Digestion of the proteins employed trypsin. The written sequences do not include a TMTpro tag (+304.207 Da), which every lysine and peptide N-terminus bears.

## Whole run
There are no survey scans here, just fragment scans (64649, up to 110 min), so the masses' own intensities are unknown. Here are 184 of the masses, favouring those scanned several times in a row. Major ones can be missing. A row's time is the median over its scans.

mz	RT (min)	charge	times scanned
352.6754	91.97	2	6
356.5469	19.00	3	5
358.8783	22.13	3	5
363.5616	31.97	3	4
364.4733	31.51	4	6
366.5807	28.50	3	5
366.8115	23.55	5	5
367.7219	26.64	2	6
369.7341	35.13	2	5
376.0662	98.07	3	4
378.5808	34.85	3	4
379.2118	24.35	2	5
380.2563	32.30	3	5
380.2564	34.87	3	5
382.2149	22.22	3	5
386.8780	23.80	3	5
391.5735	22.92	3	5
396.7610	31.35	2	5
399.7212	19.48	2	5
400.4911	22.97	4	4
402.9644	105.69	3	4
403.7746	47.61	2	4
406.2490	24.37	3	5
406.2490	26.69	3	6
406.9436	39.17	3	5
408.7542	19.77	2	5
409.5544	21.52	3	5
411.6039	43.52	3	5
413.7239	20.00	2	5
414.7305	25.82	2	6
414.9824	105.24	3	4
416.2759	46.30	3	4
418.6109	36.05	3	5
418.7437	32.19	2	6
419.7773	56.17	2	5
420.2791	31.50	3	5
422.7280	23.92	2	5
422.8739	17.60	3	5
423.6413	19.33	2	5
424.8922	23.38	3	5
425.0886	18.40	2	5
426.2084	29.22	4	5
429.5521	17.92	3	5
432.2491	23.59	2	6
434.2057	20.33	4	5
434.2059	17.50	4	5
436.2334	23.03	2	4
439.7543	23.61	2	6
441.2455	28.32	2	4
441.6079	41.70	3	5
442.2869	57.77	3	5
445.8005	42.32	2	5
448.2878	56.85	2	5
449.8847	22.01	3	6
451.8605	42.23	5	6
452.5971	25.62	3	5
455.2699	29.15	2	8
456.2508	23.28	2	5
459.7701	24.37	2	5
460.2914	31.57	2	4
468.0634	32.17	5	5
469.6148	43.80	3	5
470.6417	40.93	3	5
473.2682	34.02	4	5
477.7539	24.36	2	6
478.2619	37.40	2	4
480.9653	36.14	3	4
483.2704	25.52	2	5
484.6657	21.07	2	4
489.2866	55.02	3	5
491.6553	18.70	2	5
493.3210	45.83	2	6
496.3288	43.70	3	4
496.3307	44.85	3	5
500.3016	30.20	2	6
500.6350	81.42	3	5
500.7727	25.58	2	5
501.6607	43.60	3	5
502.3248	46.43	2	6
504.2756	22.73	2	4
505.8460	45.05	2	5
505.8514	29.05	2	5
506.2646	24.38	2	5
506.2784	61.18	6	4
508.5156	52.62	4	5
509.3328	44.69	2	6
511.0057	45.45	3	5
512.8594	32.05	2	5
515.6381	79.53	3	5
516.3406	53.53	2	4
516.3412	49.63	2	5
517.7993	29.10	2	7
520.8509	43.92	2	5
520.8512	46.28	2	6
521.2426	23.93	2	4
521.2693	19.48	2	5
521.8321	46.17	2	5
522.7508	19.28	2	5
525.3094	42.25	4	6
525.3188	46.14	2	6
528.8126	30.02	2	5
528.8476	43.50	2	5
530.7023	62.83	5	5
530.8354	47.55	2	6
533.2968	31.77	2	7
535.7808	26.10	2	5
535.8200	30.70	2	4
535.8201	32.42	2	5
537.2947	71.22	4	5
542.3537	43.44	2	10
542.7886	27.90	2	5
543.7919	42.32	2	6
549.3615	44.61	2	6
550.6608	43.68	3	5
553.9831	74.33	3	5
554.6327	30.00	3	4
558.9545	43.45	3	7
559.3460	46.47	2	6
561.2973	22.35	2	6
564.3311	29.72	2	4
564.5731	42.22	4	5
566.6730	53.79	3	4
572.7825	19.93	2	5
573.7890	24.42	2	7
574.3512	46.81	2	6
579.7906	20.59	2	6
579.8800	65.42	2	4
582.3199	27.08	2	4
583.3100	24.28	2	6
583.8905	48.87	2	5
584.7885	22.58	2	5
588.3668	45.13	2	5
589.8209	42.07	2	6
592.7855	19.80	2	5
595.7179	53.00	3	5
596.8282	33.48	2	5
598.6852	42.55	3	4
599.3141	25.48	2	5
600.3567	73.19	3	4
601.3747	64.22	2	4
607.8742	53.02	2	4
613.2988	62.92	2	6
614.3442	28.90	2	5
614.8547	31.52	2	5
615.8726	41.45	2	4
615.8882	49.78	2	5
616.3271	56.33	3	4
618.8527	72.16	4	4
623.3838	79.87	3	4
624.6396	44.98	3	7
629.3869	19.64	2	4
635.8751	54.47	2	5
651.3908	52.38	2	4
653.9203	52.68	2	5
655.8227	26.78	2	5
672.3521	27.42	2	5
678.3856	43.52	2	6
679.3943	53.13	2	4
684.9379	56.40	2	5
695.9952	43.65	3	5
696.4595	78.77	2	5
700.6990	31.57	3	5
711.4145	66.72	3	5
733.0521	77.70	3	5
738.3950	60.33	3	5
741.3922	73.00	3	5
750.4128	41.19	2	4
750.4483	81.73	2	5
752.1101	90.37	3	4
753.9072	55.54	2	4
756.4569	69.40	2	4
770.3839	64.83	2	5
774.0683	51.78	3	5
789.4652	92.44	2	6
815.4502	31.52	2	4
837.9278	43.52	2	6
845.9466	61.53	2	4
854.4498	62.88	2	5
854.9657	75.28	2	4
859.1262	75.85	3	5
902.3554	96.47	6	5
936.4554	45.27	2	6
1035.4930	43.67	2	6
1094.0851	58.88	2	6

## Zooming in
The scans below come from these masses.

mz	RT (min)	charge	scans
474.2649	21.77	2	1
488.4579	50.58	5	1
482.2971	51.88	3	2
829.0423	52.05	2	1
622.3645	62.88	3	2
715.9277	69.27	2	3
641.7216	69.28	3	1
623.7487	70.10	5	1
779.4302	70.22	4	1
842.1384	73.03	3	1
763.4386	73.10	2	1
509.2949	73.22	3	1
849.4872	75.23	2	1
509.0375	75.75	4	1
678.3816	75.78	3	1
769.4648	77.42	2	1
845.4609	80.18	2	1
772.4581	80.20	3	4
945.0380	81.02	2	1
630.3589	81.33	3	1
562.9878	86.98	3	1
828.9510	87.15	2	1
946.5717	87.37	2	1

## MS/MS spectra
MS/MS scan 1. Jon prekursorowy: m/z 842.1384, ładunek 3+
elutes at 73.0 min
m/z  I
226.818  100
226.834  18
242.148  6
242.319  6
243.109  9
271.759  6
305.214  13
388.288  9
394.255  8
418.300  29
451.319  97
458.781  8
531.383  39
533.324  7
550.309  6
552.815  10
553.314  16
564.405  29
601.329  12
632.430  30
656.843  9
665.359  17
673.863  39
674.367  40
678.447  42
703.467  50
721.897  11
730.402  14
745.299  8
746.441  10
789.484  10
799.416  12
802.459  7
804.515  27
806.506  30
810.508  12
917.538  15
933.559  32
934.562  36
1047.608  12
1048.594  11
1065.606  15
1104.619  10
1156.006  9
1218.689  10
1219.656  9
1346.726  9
Ion assignments:
451.319	y(1)
564.405	y(2)
678.447	y(3)
806.506	y(4)
934.562	y(5)
1065.606	y(6)
418.300	b(1)
531.383	b(2)
632.430	b(3)
703.467	b(4)
804.515	b(5)
933.559	b(6)
1047.608	b(7)
1104.619	b(8)
1346.726	b(10)
789.484	y(4)-NH3
917.538	y(5)-NH3
242.148	internal QL
243.109	internal NQ
305.214	intact tag
Best match: LITATENGNQLMQQNIK
Est. probability: 99%

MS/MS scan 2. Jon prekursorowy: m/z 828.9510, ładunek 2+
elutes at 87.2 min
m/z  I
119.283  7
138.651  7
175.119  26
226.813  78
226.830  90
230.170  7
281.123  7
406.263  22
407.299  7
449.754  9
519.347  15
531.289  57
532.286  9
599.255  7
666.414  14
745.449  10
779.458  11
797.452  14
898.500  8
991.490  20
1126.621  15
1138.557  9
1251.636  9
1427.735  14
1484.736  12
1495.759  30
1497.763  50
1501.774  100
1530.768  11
Ion assignments:
175.119	y(1)
531.289	y(4)
991.490	y(8)
1138.557	y(9)
1251.636	y(10)
406.263	b(1)
519.347	b(2)
666.414	b(3)
797.452	b(4)
898.500	b(5)
1126.621	b(7)
Best match: TLFMTLDQLDR
Est. probability: 99%

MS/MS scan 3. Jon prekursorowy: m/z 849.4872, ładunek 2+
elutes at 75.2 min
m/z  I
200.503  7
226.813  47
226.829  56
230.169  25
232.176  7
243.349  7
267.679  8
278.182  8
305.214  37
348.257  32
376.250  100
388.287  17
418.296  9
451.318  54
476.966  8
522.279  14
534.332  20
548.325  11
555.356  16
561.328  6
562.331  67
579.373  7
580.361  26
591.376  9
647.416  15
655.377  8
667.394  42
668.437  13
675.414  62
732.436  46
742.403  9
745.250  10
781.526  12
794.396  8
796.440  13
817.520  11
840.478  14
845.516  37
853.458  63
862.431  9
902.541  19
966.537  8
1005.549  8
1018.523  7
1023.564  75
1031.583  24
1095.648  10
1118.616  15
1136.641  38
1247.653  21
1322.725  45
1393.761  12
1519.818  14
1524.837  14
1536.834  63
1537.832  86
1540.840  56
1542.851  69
Ion assignments:
451.318	y(1)
580.361	y(2)
667.394	y(3)
796.440	y(4)
853.458	y(5)
966.537	y(6)
1023.564	y(7)
1136.641	y(8)
1322.725	y(9)
376.250	b(1)
562.331	b(2)
675.414	b(3)
732.436	b(4)
845.516	b(5)
902.541	b(6)
1031.583	b(7)
1118.616	b(8)
1247.653	b(9)
1005.549	y(7)-H2O
348.257	a(1)
534.332	a(2)
647.416	a(3)
817.520	a(5)
840.478	prec-H2O 2+
305.214	intact tag
Best match: AWLGLGESEK
Est. probability: 99%

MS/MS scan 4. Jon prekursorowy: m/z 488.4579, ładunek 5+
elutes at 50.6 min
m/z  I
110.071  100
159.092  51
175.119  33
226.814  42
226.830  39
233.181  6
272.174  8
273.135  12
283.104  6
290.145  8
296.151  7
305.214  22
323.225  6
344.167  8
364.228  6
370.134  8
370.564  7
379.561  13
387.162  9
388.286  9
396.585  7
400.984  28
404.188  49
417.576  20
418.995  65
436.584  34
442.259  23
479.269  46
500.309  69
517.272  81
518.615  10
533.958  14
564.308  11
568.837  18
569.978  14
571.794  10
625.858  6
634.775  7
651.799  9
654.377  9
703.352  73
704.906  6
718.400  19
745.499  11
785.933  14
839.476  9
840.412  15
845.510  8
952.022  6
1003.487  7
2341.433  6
Ion assignments:
175.119	y(1)
290.145	y(2)
404.188	y(3)
517.272	y(4)
703.352	y(5)
840.412	y(6)
651.799	y(10) 2+
500.309	b(3) 2+
568.837	b(4) 2+
379.561	b(4) 3+
625.858	b(5) 2+
417.576	b(5) 3+
654.377	b(6) 2+
436.584	b(6) 3+
718.400	b(7) 2+
479.269	b(7) 3+
387.162	y(3)-NH3
110.071	imm(H)
159.092	imm(W)
305.214	intact tag
Best match: FKDHNGQYHWINDR
Est. probability: 99%

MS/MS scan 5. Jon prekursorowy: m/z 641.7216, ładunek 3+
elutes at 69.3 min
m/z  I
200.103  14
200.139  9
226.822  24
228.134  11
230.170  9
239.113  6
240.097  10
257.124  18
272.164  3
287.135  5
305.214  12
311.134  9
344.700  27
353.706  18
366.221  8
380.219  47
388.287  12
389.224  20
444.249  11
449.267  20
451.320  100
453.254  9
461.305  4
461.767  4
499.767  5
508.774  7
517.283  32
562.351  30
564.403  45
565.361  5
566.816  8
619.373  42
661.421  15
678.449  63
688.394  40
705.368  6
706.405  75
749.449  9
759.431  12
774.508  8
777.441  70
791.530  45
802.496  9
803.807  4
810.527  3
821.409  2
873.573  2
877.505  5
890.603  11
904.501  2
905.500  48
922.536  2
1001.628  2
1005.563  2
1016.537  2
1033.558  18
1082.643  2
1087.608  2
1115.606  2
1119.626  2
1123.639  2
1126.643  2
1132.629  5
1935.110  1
Ion assignments:
451.320	y(1)
564.403	y(2)
678.449	y(3)
791.530	y(4)
890.603	y(5)
449.267	b(2)
562.351	b(3)
619.373	b(4)
706.405	b(5)
777.441	b(6)
905.500	b(7)
1033.558	b(8)
1132.629	b(9)
661.421	y(3)-NH3
774.508	y(4)-NH3
873.573	y(5)-NH3
1001.628	y(6)-NH3
688.394	b(5)-H2O
759.431	b(6)-H2O
1016.537	b(8)-NH3
1115.606	b(9)-NH3
749.449	a(6)
877.505	a(7)
1005.563	a(8)
200.103	internal AQ
200.139	internal QV-CO
228.134	internal QV
257.124	internal QQ
287.135	internal SAQ
305.214	intact tag
Best match: GSLGSAQQVINLK
Est. probability: 99%

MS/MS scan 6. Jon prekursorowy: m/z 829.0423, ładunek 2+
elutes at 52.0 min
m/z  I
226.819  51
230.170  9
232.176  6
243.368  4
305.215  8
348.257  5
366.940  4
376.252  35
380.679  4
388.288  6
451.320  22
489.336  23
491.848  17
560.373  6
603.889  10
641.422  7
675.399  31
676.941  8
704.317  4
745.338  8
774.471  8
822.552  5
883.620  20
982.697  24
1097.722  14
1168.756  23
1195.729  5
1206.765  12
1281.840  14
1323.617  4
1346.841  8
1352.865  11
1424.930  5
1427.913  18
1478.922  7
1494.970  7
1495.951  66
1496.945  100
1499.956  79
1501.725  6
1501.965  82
Ion assignments:
451.320	y(1)
883.620	y(2)
982.697	y(3)
1097.722	y(4)
1168.756	y(5)
1281.840	y(6)
641.422	y(6) 2+
376.252	b(1)
489.336	b(2)
560.373	b(3)
675.399	b(4)
774.471	b(5)
1206.765	b(6)
603.889	b(6) 2+
348.257	a(1)
305.215	intact tag
Best match: AIADVKK
Est. probability: 99%

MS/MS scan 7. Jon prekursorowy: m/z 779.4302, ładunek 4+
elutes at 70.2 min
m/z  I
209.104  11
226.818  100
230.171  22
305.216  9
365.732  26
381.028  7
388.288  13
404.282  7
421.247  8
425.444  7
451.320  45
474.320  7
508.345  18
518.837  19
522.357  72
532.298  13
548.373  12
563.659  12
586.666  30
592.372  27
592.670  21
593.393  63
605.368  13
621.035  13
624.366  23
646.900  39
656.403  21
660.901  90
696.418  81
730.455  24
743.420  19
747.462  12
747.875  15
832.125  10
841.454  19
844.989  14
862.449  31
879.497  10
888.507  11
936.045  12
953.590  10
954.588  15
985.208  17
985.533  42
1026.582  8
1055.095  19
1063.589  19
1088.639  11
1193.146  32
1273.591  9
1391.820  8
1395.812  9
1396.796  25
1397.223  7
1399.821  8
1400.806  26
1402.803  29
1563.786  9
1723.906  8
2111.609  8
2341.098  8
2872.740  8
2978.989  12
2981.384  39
Ion assignments:
451.320	y(1)
522.357	y(2)
593.393	y(3)
730.455	y(4)
365.732	y(4) 2+
1063.589	y(7)
532.298	y(7) 2+
1723.906	y(13)
862.449	y(13) 2+
518.837	b(4) 2+
592.372	b(5) 2+
660.901	b(6) 2+
1391.820	b(7)
696.418	b(7) 2+
844.989	b(10) 2+
563.659	b(10) 3+
888.507	b(11) 2+
592.670	b(11) 3+
1026.582	b(13) 2+
1055.095	b(14) 2+
1193.146	b(16) 2+
841.454	b(17) 3+
421.247	y(5)-H2O 2+
879.497	b(11)-H2O 2+
936.045	b(12)-H2O 2+
209.104	internal HA
305.216	intact tag
Best match: GKLEFHAPAESIYGFEHAAK
Est. probability: 90%

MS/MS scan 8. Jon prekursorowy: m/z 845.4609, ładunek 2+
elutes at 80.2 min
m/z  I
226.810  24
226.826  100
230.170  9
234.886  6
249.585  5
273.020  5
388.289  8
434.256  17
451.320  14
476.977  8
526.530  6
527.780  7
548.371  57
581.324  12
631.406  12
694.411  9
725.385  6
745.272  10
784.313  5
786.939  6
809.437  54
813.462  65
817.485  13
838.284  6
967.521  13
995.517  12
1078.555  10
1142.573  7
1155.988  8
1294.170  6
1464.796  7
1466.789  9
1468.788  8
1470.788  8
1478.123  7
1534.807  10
Ion assignments:
451.320	y(1)
548.371	y(2)
434.256	b(1)
581.324	b(2)
694.411	b(3)
809.437	b(4)
995.517	b(5)
631.406	y(3)-CH4SO
817.485	y(4)-CH4SO
1078.555	b(6)-CH4SO
967.521	a(5)
813.462	prec-CH4SO 2+
Best match: EFLDWM[Oxidation]PK
Est. probability: 99%

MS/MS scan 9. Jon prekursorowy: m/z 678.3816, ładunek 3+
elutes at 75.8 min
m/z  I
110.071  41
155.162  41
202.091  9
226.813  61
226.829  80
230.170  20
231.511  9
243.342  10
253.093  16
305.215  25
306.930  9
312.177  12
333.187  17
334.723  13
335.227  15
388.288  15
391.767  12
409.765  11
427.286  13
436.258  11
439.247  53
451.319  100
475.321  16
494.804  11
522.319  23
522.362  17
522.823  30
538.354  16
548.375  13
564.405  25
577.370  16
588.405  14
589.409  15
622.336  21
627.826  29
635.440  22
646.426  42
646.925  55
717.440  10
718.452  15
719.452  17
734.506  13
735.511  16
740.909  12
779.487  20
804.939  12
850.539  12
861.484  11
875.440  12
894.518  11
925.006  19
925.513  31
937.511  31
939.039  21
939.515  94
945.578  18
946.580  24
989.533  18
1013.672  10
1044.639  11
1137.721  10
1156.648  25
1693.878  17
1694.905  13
Ion assignments:
312.177	y(2)
779.487	y(6)
894.518	y(7)
1156.648	y(9)
439.247	b(5) 2+
627.826	b(8) 2+
740.909	b(10) 2+
804.939	b(11) 2+
861.484	b(12) 2+
110.071	imm(H)
305.215	intact tag
Best match: RLGMDYVDILQIHR
Est. probability: 90%

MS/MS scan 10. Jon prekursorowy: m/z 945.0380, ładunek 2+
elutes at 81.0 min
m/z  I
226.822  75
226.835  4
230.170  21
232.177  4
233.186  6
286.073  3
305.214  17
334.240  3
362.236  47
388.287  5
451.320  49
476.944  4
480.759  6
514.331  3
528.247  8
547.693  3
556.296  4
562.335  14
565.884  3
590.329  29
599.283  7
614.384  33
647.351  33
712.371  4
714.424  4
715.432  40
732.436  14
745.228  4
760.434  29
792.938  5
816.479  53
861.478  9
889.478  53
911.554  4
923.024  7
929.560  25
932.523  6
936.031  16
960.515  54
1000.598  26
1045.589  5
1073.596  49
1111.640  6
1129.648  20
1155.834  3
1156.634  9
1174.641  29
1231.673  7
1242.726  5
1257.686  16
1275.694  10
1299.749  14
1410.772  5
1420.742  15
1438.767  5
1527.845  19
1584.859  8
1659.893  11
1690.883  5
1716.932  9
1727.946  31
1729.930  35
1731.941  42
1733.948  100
Ion assignments:
451.320	y(1)
614.384	y(2)
715.432	y(3)
816.479	y(4)
929.560	y(5)
1000.598	y(6)
1129.648	y(7)
1242.726	y(8)
1299.749	y(9)
1527.845	y(11)
362.236	b(1)
590.329	b(3)
647.351	b(4)
760.434	b(5)
889.478	b(6)
960.515	b(7)
1073.596	b(8)
1174.641	b(9)
1275.694	b(10)
1438.767	b(11)
911.554	y(5)-H2O
1111.640	y(7)-H2O
1156.634	b(9)-H2O
1257.686	b(10)-H2O
1420.742	b(11)-H2O
334.240	a(1)
562.335	a(3)
732.436	a(5)
861.478	a(6)
932.523	a(7)
1410.772	a(11)
936.031	prec-H2O 2+
528.247	internal PMGLE
599.283	internal PMGLEA
305.214	intact tag
Best match: GPMGLEALTTYK
Est. probability: 99%

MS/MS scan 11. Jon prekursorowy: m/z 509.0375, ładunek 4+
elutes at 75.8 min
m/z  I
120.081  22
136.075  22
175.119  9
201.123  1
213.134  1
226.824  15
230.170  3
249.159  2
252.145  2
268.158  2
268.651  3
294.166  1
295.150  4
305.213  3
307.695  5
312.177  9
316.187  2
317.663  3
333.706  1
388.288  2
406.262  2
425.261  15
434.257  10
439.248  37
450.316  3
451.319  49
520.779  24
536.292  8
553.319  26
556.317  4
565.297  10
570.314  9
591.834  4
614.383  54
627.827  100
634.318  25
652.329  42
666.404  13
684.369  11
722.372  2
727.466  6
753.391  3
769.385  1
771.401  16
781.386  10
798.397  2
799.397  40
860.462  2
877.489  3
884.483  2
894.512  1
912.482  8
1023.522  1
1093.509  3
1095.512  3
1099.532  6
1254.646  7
Same neutral mass as scan 9, at another charge and at about the same time. The peaks in common include scan 9's b(5) 2+, b(8) 2+, y(2) and y(7).
Ion assignments:
175.119	y(1)
312.177	y(2)
425.261	y(3)
213.134	y(3) 2+
553.319	y(4)
666.404	y(5)
333.706	y(5) 2+
894.512	y(7)
877.489	b(5)
439.248	b(5) 2+
520.779	b(6) 2+
570.314	b(7) 2+
1254.646	b(8)
627.827	b(8) 2+
684.369	b(9) 2+
294.166	y(2)-H2O
295.150	y(2)-NH3
536.292	y(4)-NH3
268.651	y(4)-NH3 2+
860.462	b(5)-NH3
1023.522	b(6)-NH3
136.075	imm(Y)
305.213	intact tag
Best match: RLGMDYVDILQIHR
Est. probability: 99%

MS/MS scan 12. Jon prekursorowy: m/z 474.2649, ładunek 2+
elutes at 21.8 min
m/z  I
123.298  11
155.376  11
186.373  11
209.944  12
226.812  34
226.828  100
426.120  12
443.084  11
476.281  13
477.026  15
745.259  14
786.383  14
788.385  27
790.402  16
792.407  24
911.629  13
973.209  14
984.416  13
Ion assignments: no assignments
Best match: no confident match

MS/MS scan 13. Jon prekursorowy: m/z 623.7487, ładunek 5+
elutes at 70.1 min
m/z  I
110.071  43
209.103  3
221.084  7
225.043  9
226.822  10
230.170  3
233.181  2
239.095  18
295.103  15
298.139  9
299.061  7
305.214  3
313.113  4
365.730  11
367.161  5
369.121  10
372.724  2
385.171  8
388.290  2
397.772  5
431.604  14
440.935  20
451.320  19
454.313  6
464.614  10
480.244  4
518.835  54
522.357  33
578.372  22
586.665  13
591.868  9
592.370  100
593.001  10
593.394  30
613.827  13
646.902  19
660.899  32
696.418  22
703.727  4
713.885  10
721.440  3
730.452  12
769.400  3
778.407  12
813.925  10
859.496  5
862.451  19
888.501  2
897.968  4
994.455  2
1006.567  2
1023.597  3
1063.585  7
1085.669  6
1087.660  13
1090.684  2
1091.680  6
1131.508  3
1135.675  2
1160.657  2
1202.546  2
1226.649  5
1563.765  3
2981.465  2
Same neutral mass as scan 7, at another charge and at about the same time. The peaks in common include that scan's b(11) 2+, y(1), y(2), y(3), y(4), y(4) 2+, y(7) and y(13) 2+.
Ion assignments:
451.320	y(1)
522.357	y(2)
593.394	y(3)
730.452	y(4)
365.730	y(4) 2+
859.496	y(5)
1006.567	y(6)
1063.585	y(7)
1226.649	y(8)
613.827	y(8) 2+
713.885	y(10) 2+
778.407	y(11) 2+
813.925	y(12) 2+
862.451	y(13) 2+
897.968	y(14) 2+
397.772	b(2) 2+
454.313	b(3) 2+
518.835	b(4) 2+
592.370	b(5) 2+
660.899	b(6) 2+
440.935	b(6) 3+
696.418	b(7) 2+
464.614	b(7) 3+
888.501	b(11) 2+
703.727	b(14) 3+
769.400	y(11)-H2O 2+
209.103	internal HA
298.139	internal PAE
385.171	internal PAES
110.071	imm(H)
305.214	intact tag
Best match: GKLEFHAPAESIYGFEHAAK
Est. probability: 99%

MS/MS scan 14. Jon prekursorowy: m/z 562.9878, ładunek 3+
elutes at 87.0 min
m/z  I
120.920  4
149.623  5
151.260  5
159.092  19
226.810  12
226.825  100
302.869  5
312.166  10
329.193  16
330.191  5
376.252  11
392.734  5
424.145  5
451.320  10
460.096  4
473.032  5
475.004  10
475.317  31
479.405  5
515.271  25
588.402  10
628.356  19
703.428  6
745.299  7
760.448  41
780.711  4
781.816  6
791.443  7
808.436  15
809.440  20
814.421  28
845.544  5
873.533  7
Ion assignments:
329.193	y(3)
515.271	y(4)
628.356	y(5)
814.421	y(7)
376.252	b(1)
475.317	b(2)
588.402	b(3)
703.428	b(4)
760.448	b(5)
873.533	b(6)
312.166	y(3)-NH3
845.544	a(6)
159.092	imm(W)
Best match: AVLDGLGEIWPGR
Est. probability: 99%

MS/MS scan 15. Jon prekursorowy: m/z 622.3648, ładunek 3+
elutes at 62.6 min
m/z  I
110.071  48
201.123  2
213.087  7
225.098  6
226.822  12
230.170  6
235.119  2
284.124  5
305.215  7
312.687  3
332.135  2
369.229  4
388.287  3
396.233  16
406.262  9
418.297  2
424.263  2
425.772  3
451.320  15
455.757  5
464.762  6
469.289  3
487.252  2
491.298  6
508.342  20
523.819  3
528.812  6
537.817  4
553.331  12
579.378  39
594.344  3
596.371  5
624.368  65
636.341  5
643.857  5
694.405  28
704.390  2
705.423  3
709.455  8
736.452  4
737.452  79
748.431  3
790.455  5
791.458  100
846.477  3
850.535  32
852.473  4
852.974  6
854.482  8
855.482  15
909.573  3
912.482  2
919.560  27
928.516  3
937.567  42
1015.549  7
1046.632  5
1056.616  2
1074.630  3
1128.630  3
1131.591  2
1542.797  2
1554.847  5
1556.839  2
Ion assignments:
451.320	y(1)
508.342	y(2)
579.378	y(3)
694.405	y(4)
791.458	y(5)
396.233	y(5) 2+
928.516	y(6)
464.762	y(6) 2+
1015.549	y(7)
1128.630	y(8)
406.262	b(1)
553.331	b(2)
624.368	b(3)
737.452	b(4)
850.535	b(5)
937.567	b(6)
1074.630	b(7)
537.817	b(7) 2+
643.857	b(9) 2+
455.757	y(6)-H2O 2+
919.560	b(6)-H2O
1056.616	b(7)-H2O
528.812	b(7)-H2O 2+
596.371	a(3)
709.455	a(4)
909.573	a(6)
1046.632	a(7)
201.123	internal IS
213.087	internal PD
225.098	internal SH
235.119	internal HP
284.124	internal PDA
110.071	imm(H)
305.215	intact tag
Best match: TFAIISHPDAGK
Est. probability: 99%

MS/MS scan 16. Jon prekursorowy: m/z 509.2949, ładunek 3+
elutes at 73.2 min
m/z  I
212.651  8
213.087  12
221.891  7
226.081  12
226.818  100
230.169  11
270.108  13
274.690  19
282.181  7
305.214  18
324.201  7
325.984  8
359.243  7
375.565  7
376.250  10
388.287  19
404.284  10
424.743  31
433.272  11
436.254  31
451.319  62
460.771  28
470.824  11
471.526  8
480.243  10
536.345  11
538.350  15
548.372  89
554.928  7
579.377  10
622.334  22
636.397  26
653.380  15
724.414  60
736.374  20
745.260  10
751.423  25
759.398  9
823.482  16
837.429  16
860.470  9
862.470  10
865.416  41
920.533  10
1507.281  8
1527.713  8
Ion assignments:
451.319	y(1)
548.372	y(2)
274.690	y(2) 2+
436.254	b(1)
622.334	b(2)
736.374	b(3)
865.416	b(4)
305.214	intact tag
Best match: MWNELPK
Est. probability: 99%

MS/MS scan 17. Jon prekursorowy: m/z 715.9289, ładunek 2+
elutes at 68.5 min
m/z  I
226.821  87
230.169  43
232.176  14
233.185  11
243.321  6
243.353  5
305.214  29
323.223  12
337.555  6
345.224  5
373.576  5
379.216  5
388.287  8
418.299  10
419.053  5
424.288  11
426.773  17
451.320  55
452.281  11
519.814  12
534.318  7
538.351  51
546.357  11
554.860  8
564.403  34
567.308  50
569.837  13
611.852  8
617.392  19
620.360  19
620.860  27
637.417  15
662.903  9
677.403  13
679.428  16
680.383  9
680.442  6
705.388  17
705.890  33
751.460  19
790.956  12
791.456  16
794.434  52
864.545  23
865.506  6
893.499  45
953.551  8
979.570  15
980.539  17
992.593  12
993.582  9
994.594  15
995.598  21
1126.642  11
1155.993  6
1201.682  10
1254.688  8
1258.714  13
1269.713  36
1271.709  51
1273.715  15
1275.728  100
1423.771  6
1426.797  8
Ion assignments:
451.320	y(1)
538.351	y(2)
637.417	y(3)
751.460	y(4)
864.545	y(5)
979.570	y(6)
452.281	b(1)
567.308	b(2)
794.434	b(4)
893.499	b(5)
980.539	b(6)
424.288	a(1)
865.506	a(5)
305.214	intact tag
Best match: FDLNVSK
Est. probability: 99%

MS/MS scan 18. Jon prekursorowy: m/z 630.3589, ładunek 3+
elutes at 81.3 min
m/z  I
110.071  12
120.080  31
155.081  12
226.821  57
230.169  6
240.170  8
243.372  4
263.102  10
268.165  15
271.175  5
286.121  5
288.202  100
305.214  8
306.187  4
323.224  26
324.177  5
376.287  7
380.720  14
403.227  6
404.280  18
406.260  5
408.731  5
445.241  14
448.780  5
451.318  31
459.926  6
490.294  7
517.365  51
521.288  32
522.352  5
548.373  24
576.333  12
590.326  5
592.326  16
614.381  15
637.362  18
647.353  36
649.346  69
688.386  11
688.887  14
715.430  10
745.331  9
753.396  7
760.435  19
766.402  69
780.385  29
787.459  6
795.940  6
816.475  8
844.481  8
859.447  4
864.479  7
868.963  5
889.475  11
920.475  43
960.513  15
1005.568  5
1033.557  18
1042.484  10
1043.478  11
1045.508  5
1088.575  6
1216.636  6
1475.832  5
The same neutral mass as scan 10, at another charge and at about the same time. Recurring here: that scan's b(4), b(5), b(6), b(7), y(1), y(2), y(3) and y(4).
Ion assignments:
451.318	y(1)
614.381	y(2)
715.430	y(3)
816.475	y(4)
590.326	b(3)
647.353	b(4)
760.435	b(5)
889.475	b(6)
960.513	b(7)
305.214	intact tag
Best match: GPMGLEALTTYK
Est. probability: 90%

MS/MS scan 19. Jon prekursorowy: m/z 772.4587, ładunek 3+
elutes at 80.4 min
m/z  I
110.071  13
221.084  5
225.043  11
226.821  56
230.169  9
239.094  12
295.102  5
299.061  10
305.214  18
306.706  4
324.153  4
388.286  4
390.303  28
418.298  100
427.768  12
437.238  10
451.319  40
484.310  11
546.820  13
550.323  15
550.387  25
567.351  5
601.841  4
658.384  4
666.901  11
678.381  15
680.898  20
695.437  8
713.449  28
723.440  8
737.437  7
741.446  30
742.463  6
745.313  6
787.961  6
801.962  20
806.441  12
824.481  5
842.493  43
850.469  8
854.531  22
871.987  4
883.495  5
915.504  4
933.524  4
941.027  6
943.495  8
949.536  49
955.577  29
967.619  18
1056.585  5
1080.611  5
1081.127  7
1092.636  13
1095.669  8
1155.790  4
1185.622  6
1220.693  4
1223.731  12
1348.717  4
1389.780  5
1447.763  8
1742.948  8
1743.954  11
Ion assignments:
451.319	y(1)
550.387	y(2)
713.449	y(3)
842.493	y(4)
955.577	y(5)
1092.636	y(6)
546.820	y(6) 2+
1220.693	y(7)
787.961	y(10) 2+
949.536	y(13) 2+
418.298	b(1)
741.446	b(4)
854.531	b(5)
967.619	b(6)
1095.669	b(7)
1223.731	b(8)
680.898	b(9) 2+
737.437	b(10) 2+
801.962	b(11) 2+
883.495	b(12) 2+
695.437	y(3)-H2O
824.481	y(4)-H2O
601.841	y(7)-H2O 2+
941.027	y(13)-NH3 2+
723.440	b(4)-H2O
390.303	a(1)
324.153	internal PPE
437.238	internal PPEL
550.323	internal PPELL
678.381	internal PPELLQ
110.071	imm(H)
305.214	intact tag
Best match: IPPELLQQHLEYVK
Est. probability: 99%

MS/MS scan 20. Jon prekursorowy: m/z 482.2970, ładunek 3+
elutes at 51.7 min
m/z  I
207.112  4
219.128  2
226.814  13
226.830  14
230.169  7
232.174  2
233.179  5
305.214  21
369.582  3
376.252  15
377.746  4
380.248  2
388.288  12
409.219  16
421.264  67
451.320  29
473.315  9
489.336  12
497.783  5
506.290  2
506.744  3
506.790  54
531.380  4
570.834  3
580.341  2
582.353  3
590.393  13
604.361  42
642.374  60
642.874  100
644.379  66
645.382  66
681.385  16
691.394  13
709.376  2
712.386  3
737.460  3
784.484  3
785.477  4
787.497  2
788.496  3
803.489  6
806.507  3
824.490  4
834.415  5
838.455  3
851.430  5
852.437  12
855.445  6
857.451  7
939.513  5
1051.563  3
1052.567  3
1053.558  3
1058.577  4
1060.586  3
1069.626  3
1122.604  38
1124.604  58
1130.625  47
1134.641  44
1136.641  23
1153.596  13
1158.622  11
Ion assignments:
451.320	y(1)
377.746	y(3) 2+
421.264	y(4) 2+
1069.626	y(6)
376.252	b(1)
489.336	b(2)
604.361	b(3)
691.394	b(4)
838.455	b(5)
497.783	b(6) 2+
590.393	y(2)-NH3
737.460	y(3)-NH3
824.490	y(4)-NH3
939.513	y(5)-NH3
305.214	intact tag
Best match: AIDSFRK
Est. probability: 99%

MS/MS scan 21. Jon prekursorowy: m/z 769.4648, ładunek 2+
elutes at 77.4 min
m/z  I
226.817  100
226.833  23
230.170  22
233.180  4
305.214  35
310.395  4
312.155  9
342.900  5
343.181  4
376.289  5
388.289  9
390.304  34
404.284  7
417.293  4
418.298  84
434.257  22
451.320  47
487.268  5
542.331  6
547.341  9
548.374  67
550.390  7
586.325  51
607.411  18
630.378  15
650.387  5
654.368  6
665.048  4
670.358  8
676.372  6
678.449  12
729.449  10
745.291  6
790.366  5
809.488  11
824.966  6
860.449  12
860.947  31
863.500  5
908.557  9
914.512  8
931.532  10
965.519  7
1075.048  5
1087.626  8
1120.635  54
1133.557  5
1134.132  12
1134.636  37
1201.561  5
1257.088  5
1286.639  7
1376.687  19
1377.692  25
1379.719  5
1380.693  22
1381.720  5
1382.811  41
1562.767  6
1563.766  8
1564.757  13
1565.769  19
Ion assignments:
451.320	y(1)
550.390	y(2)
607.411	y(3)
678.449	y(4)
809.488	y(5)
908.557	y(6)
1120.635	y(8)
418.298	b(1)
630.378	b(3)
729.449	b(4)
931.532	b(6)
1087.626	b(8)
390.304	a(1)
312.155	internal PDV
305.214	intact tag
Best match: LPDVMAGVK
Est. probability: 99%

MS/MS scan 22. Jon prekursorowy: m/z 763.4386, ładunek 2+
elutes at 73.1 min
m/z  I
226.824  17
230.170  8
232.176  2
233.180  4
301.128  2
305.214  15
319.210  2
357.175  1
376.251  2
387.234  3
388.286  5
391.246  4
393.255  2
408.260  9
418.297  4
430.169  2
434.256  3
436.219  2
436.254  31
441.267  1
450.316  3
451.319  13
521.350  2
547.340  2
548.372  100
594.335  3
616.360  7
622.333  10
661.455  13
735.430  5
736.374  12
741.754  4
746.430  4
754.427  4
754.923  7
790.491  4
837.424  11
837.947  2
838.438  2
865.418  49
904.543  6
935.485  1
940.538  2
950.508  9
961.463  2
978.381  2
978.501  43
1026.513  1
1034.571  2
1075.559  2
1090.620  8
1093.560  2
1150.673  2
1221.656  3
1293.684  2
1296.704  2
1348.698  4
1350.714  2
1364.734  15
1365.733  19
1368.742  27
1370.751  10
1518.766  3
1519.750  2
Same neutral mass as scan 16, in a different charge state and at about the same time. Shared peaks include scan 16's b(1), b(2), b(3), b(4), y(1) and y(2).
Ion assignments:
451.319	y(1)
548.372	y(2)
661.455	y(3)
790.491	y(4)
904.543	y(5)
1090.620	y(6)
436.254	b(1)
622.333	b(2)
736.374	b(3)
865.418	b(4)
978.501	b(5)
1075.559	b(6)
408.260	a(1)
594.335	a(2)
837.424	a(4)
950.508	a(5)
754.427	prec-H2O 2+
754.923	prec-NH3 2+
301.128	internal WN
357.175	internal NEL
430.169	internal WNE
305.214	intact tag
Best match: MWNELPK
Est. probability: 99%

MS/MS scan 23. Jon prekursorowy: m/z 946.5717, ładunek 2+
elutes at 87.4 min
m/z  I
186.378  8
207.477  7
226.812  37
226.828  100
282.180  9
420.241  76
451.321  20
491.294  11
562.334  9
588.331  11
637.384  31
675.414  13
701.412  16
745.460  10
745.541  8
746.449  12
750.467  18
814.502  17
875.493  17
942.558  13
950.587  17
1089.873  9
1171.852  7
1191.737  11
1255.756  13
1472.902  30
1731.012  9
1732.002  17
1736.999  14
Ion assignments:
451.321	y(1)
637.384	y(3)
750.467	y(4)
950.587	y(6)
1191.737	y(8)
1472.902	y(11)
420.241	b(1)
588.331	b(3)
701.412	b(4)
814.502	b(5)
942.558	b(6)
1255.756	b(9)
282.180	internal PAL
Best match: DPALIQSLLGEK
Est. probability: 99%

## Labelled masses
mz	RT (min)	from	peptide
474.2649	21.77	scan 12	no label
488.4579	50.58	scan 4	FKDHNGQYHWINDR
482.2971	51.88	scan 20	AIDSFRK
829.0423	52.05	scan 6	AIADVKK
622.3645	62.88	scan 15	TFAIISHPDAGK
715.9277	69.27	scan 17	FDLNVSK
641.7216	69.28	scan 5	GSLGSAQQVINLK
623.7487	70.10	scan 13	GKLEFHAPAESIYGFEHAAK
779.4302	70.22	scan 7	GKLEFHAPAESIYGFEHAAK
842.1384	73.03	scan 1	LITATENGNQLMQQNIK
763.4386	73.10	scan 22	MWNELPK
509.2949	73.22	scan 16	MWNELPK
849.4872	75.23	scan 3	AWLGLGESEK
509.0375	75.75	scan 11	RLGMDYVDILQIHR
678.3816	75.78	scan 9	RLGMDYVDILQIHR
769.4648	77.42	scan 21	LPDVMAGVK
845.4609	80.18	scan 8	EFLDWM[Oxidation]PK
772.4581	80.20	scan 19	IPPELLQQHLEYVK
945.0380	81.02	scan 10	GPMGLEALTTYK
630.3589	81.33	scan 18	GPMGLEALTTYK
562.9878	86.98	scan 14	AVLDGLGEIWPGR
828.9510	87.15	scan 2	TLFMTLDQLDR
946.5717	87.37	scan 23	DPALIQSLLGEK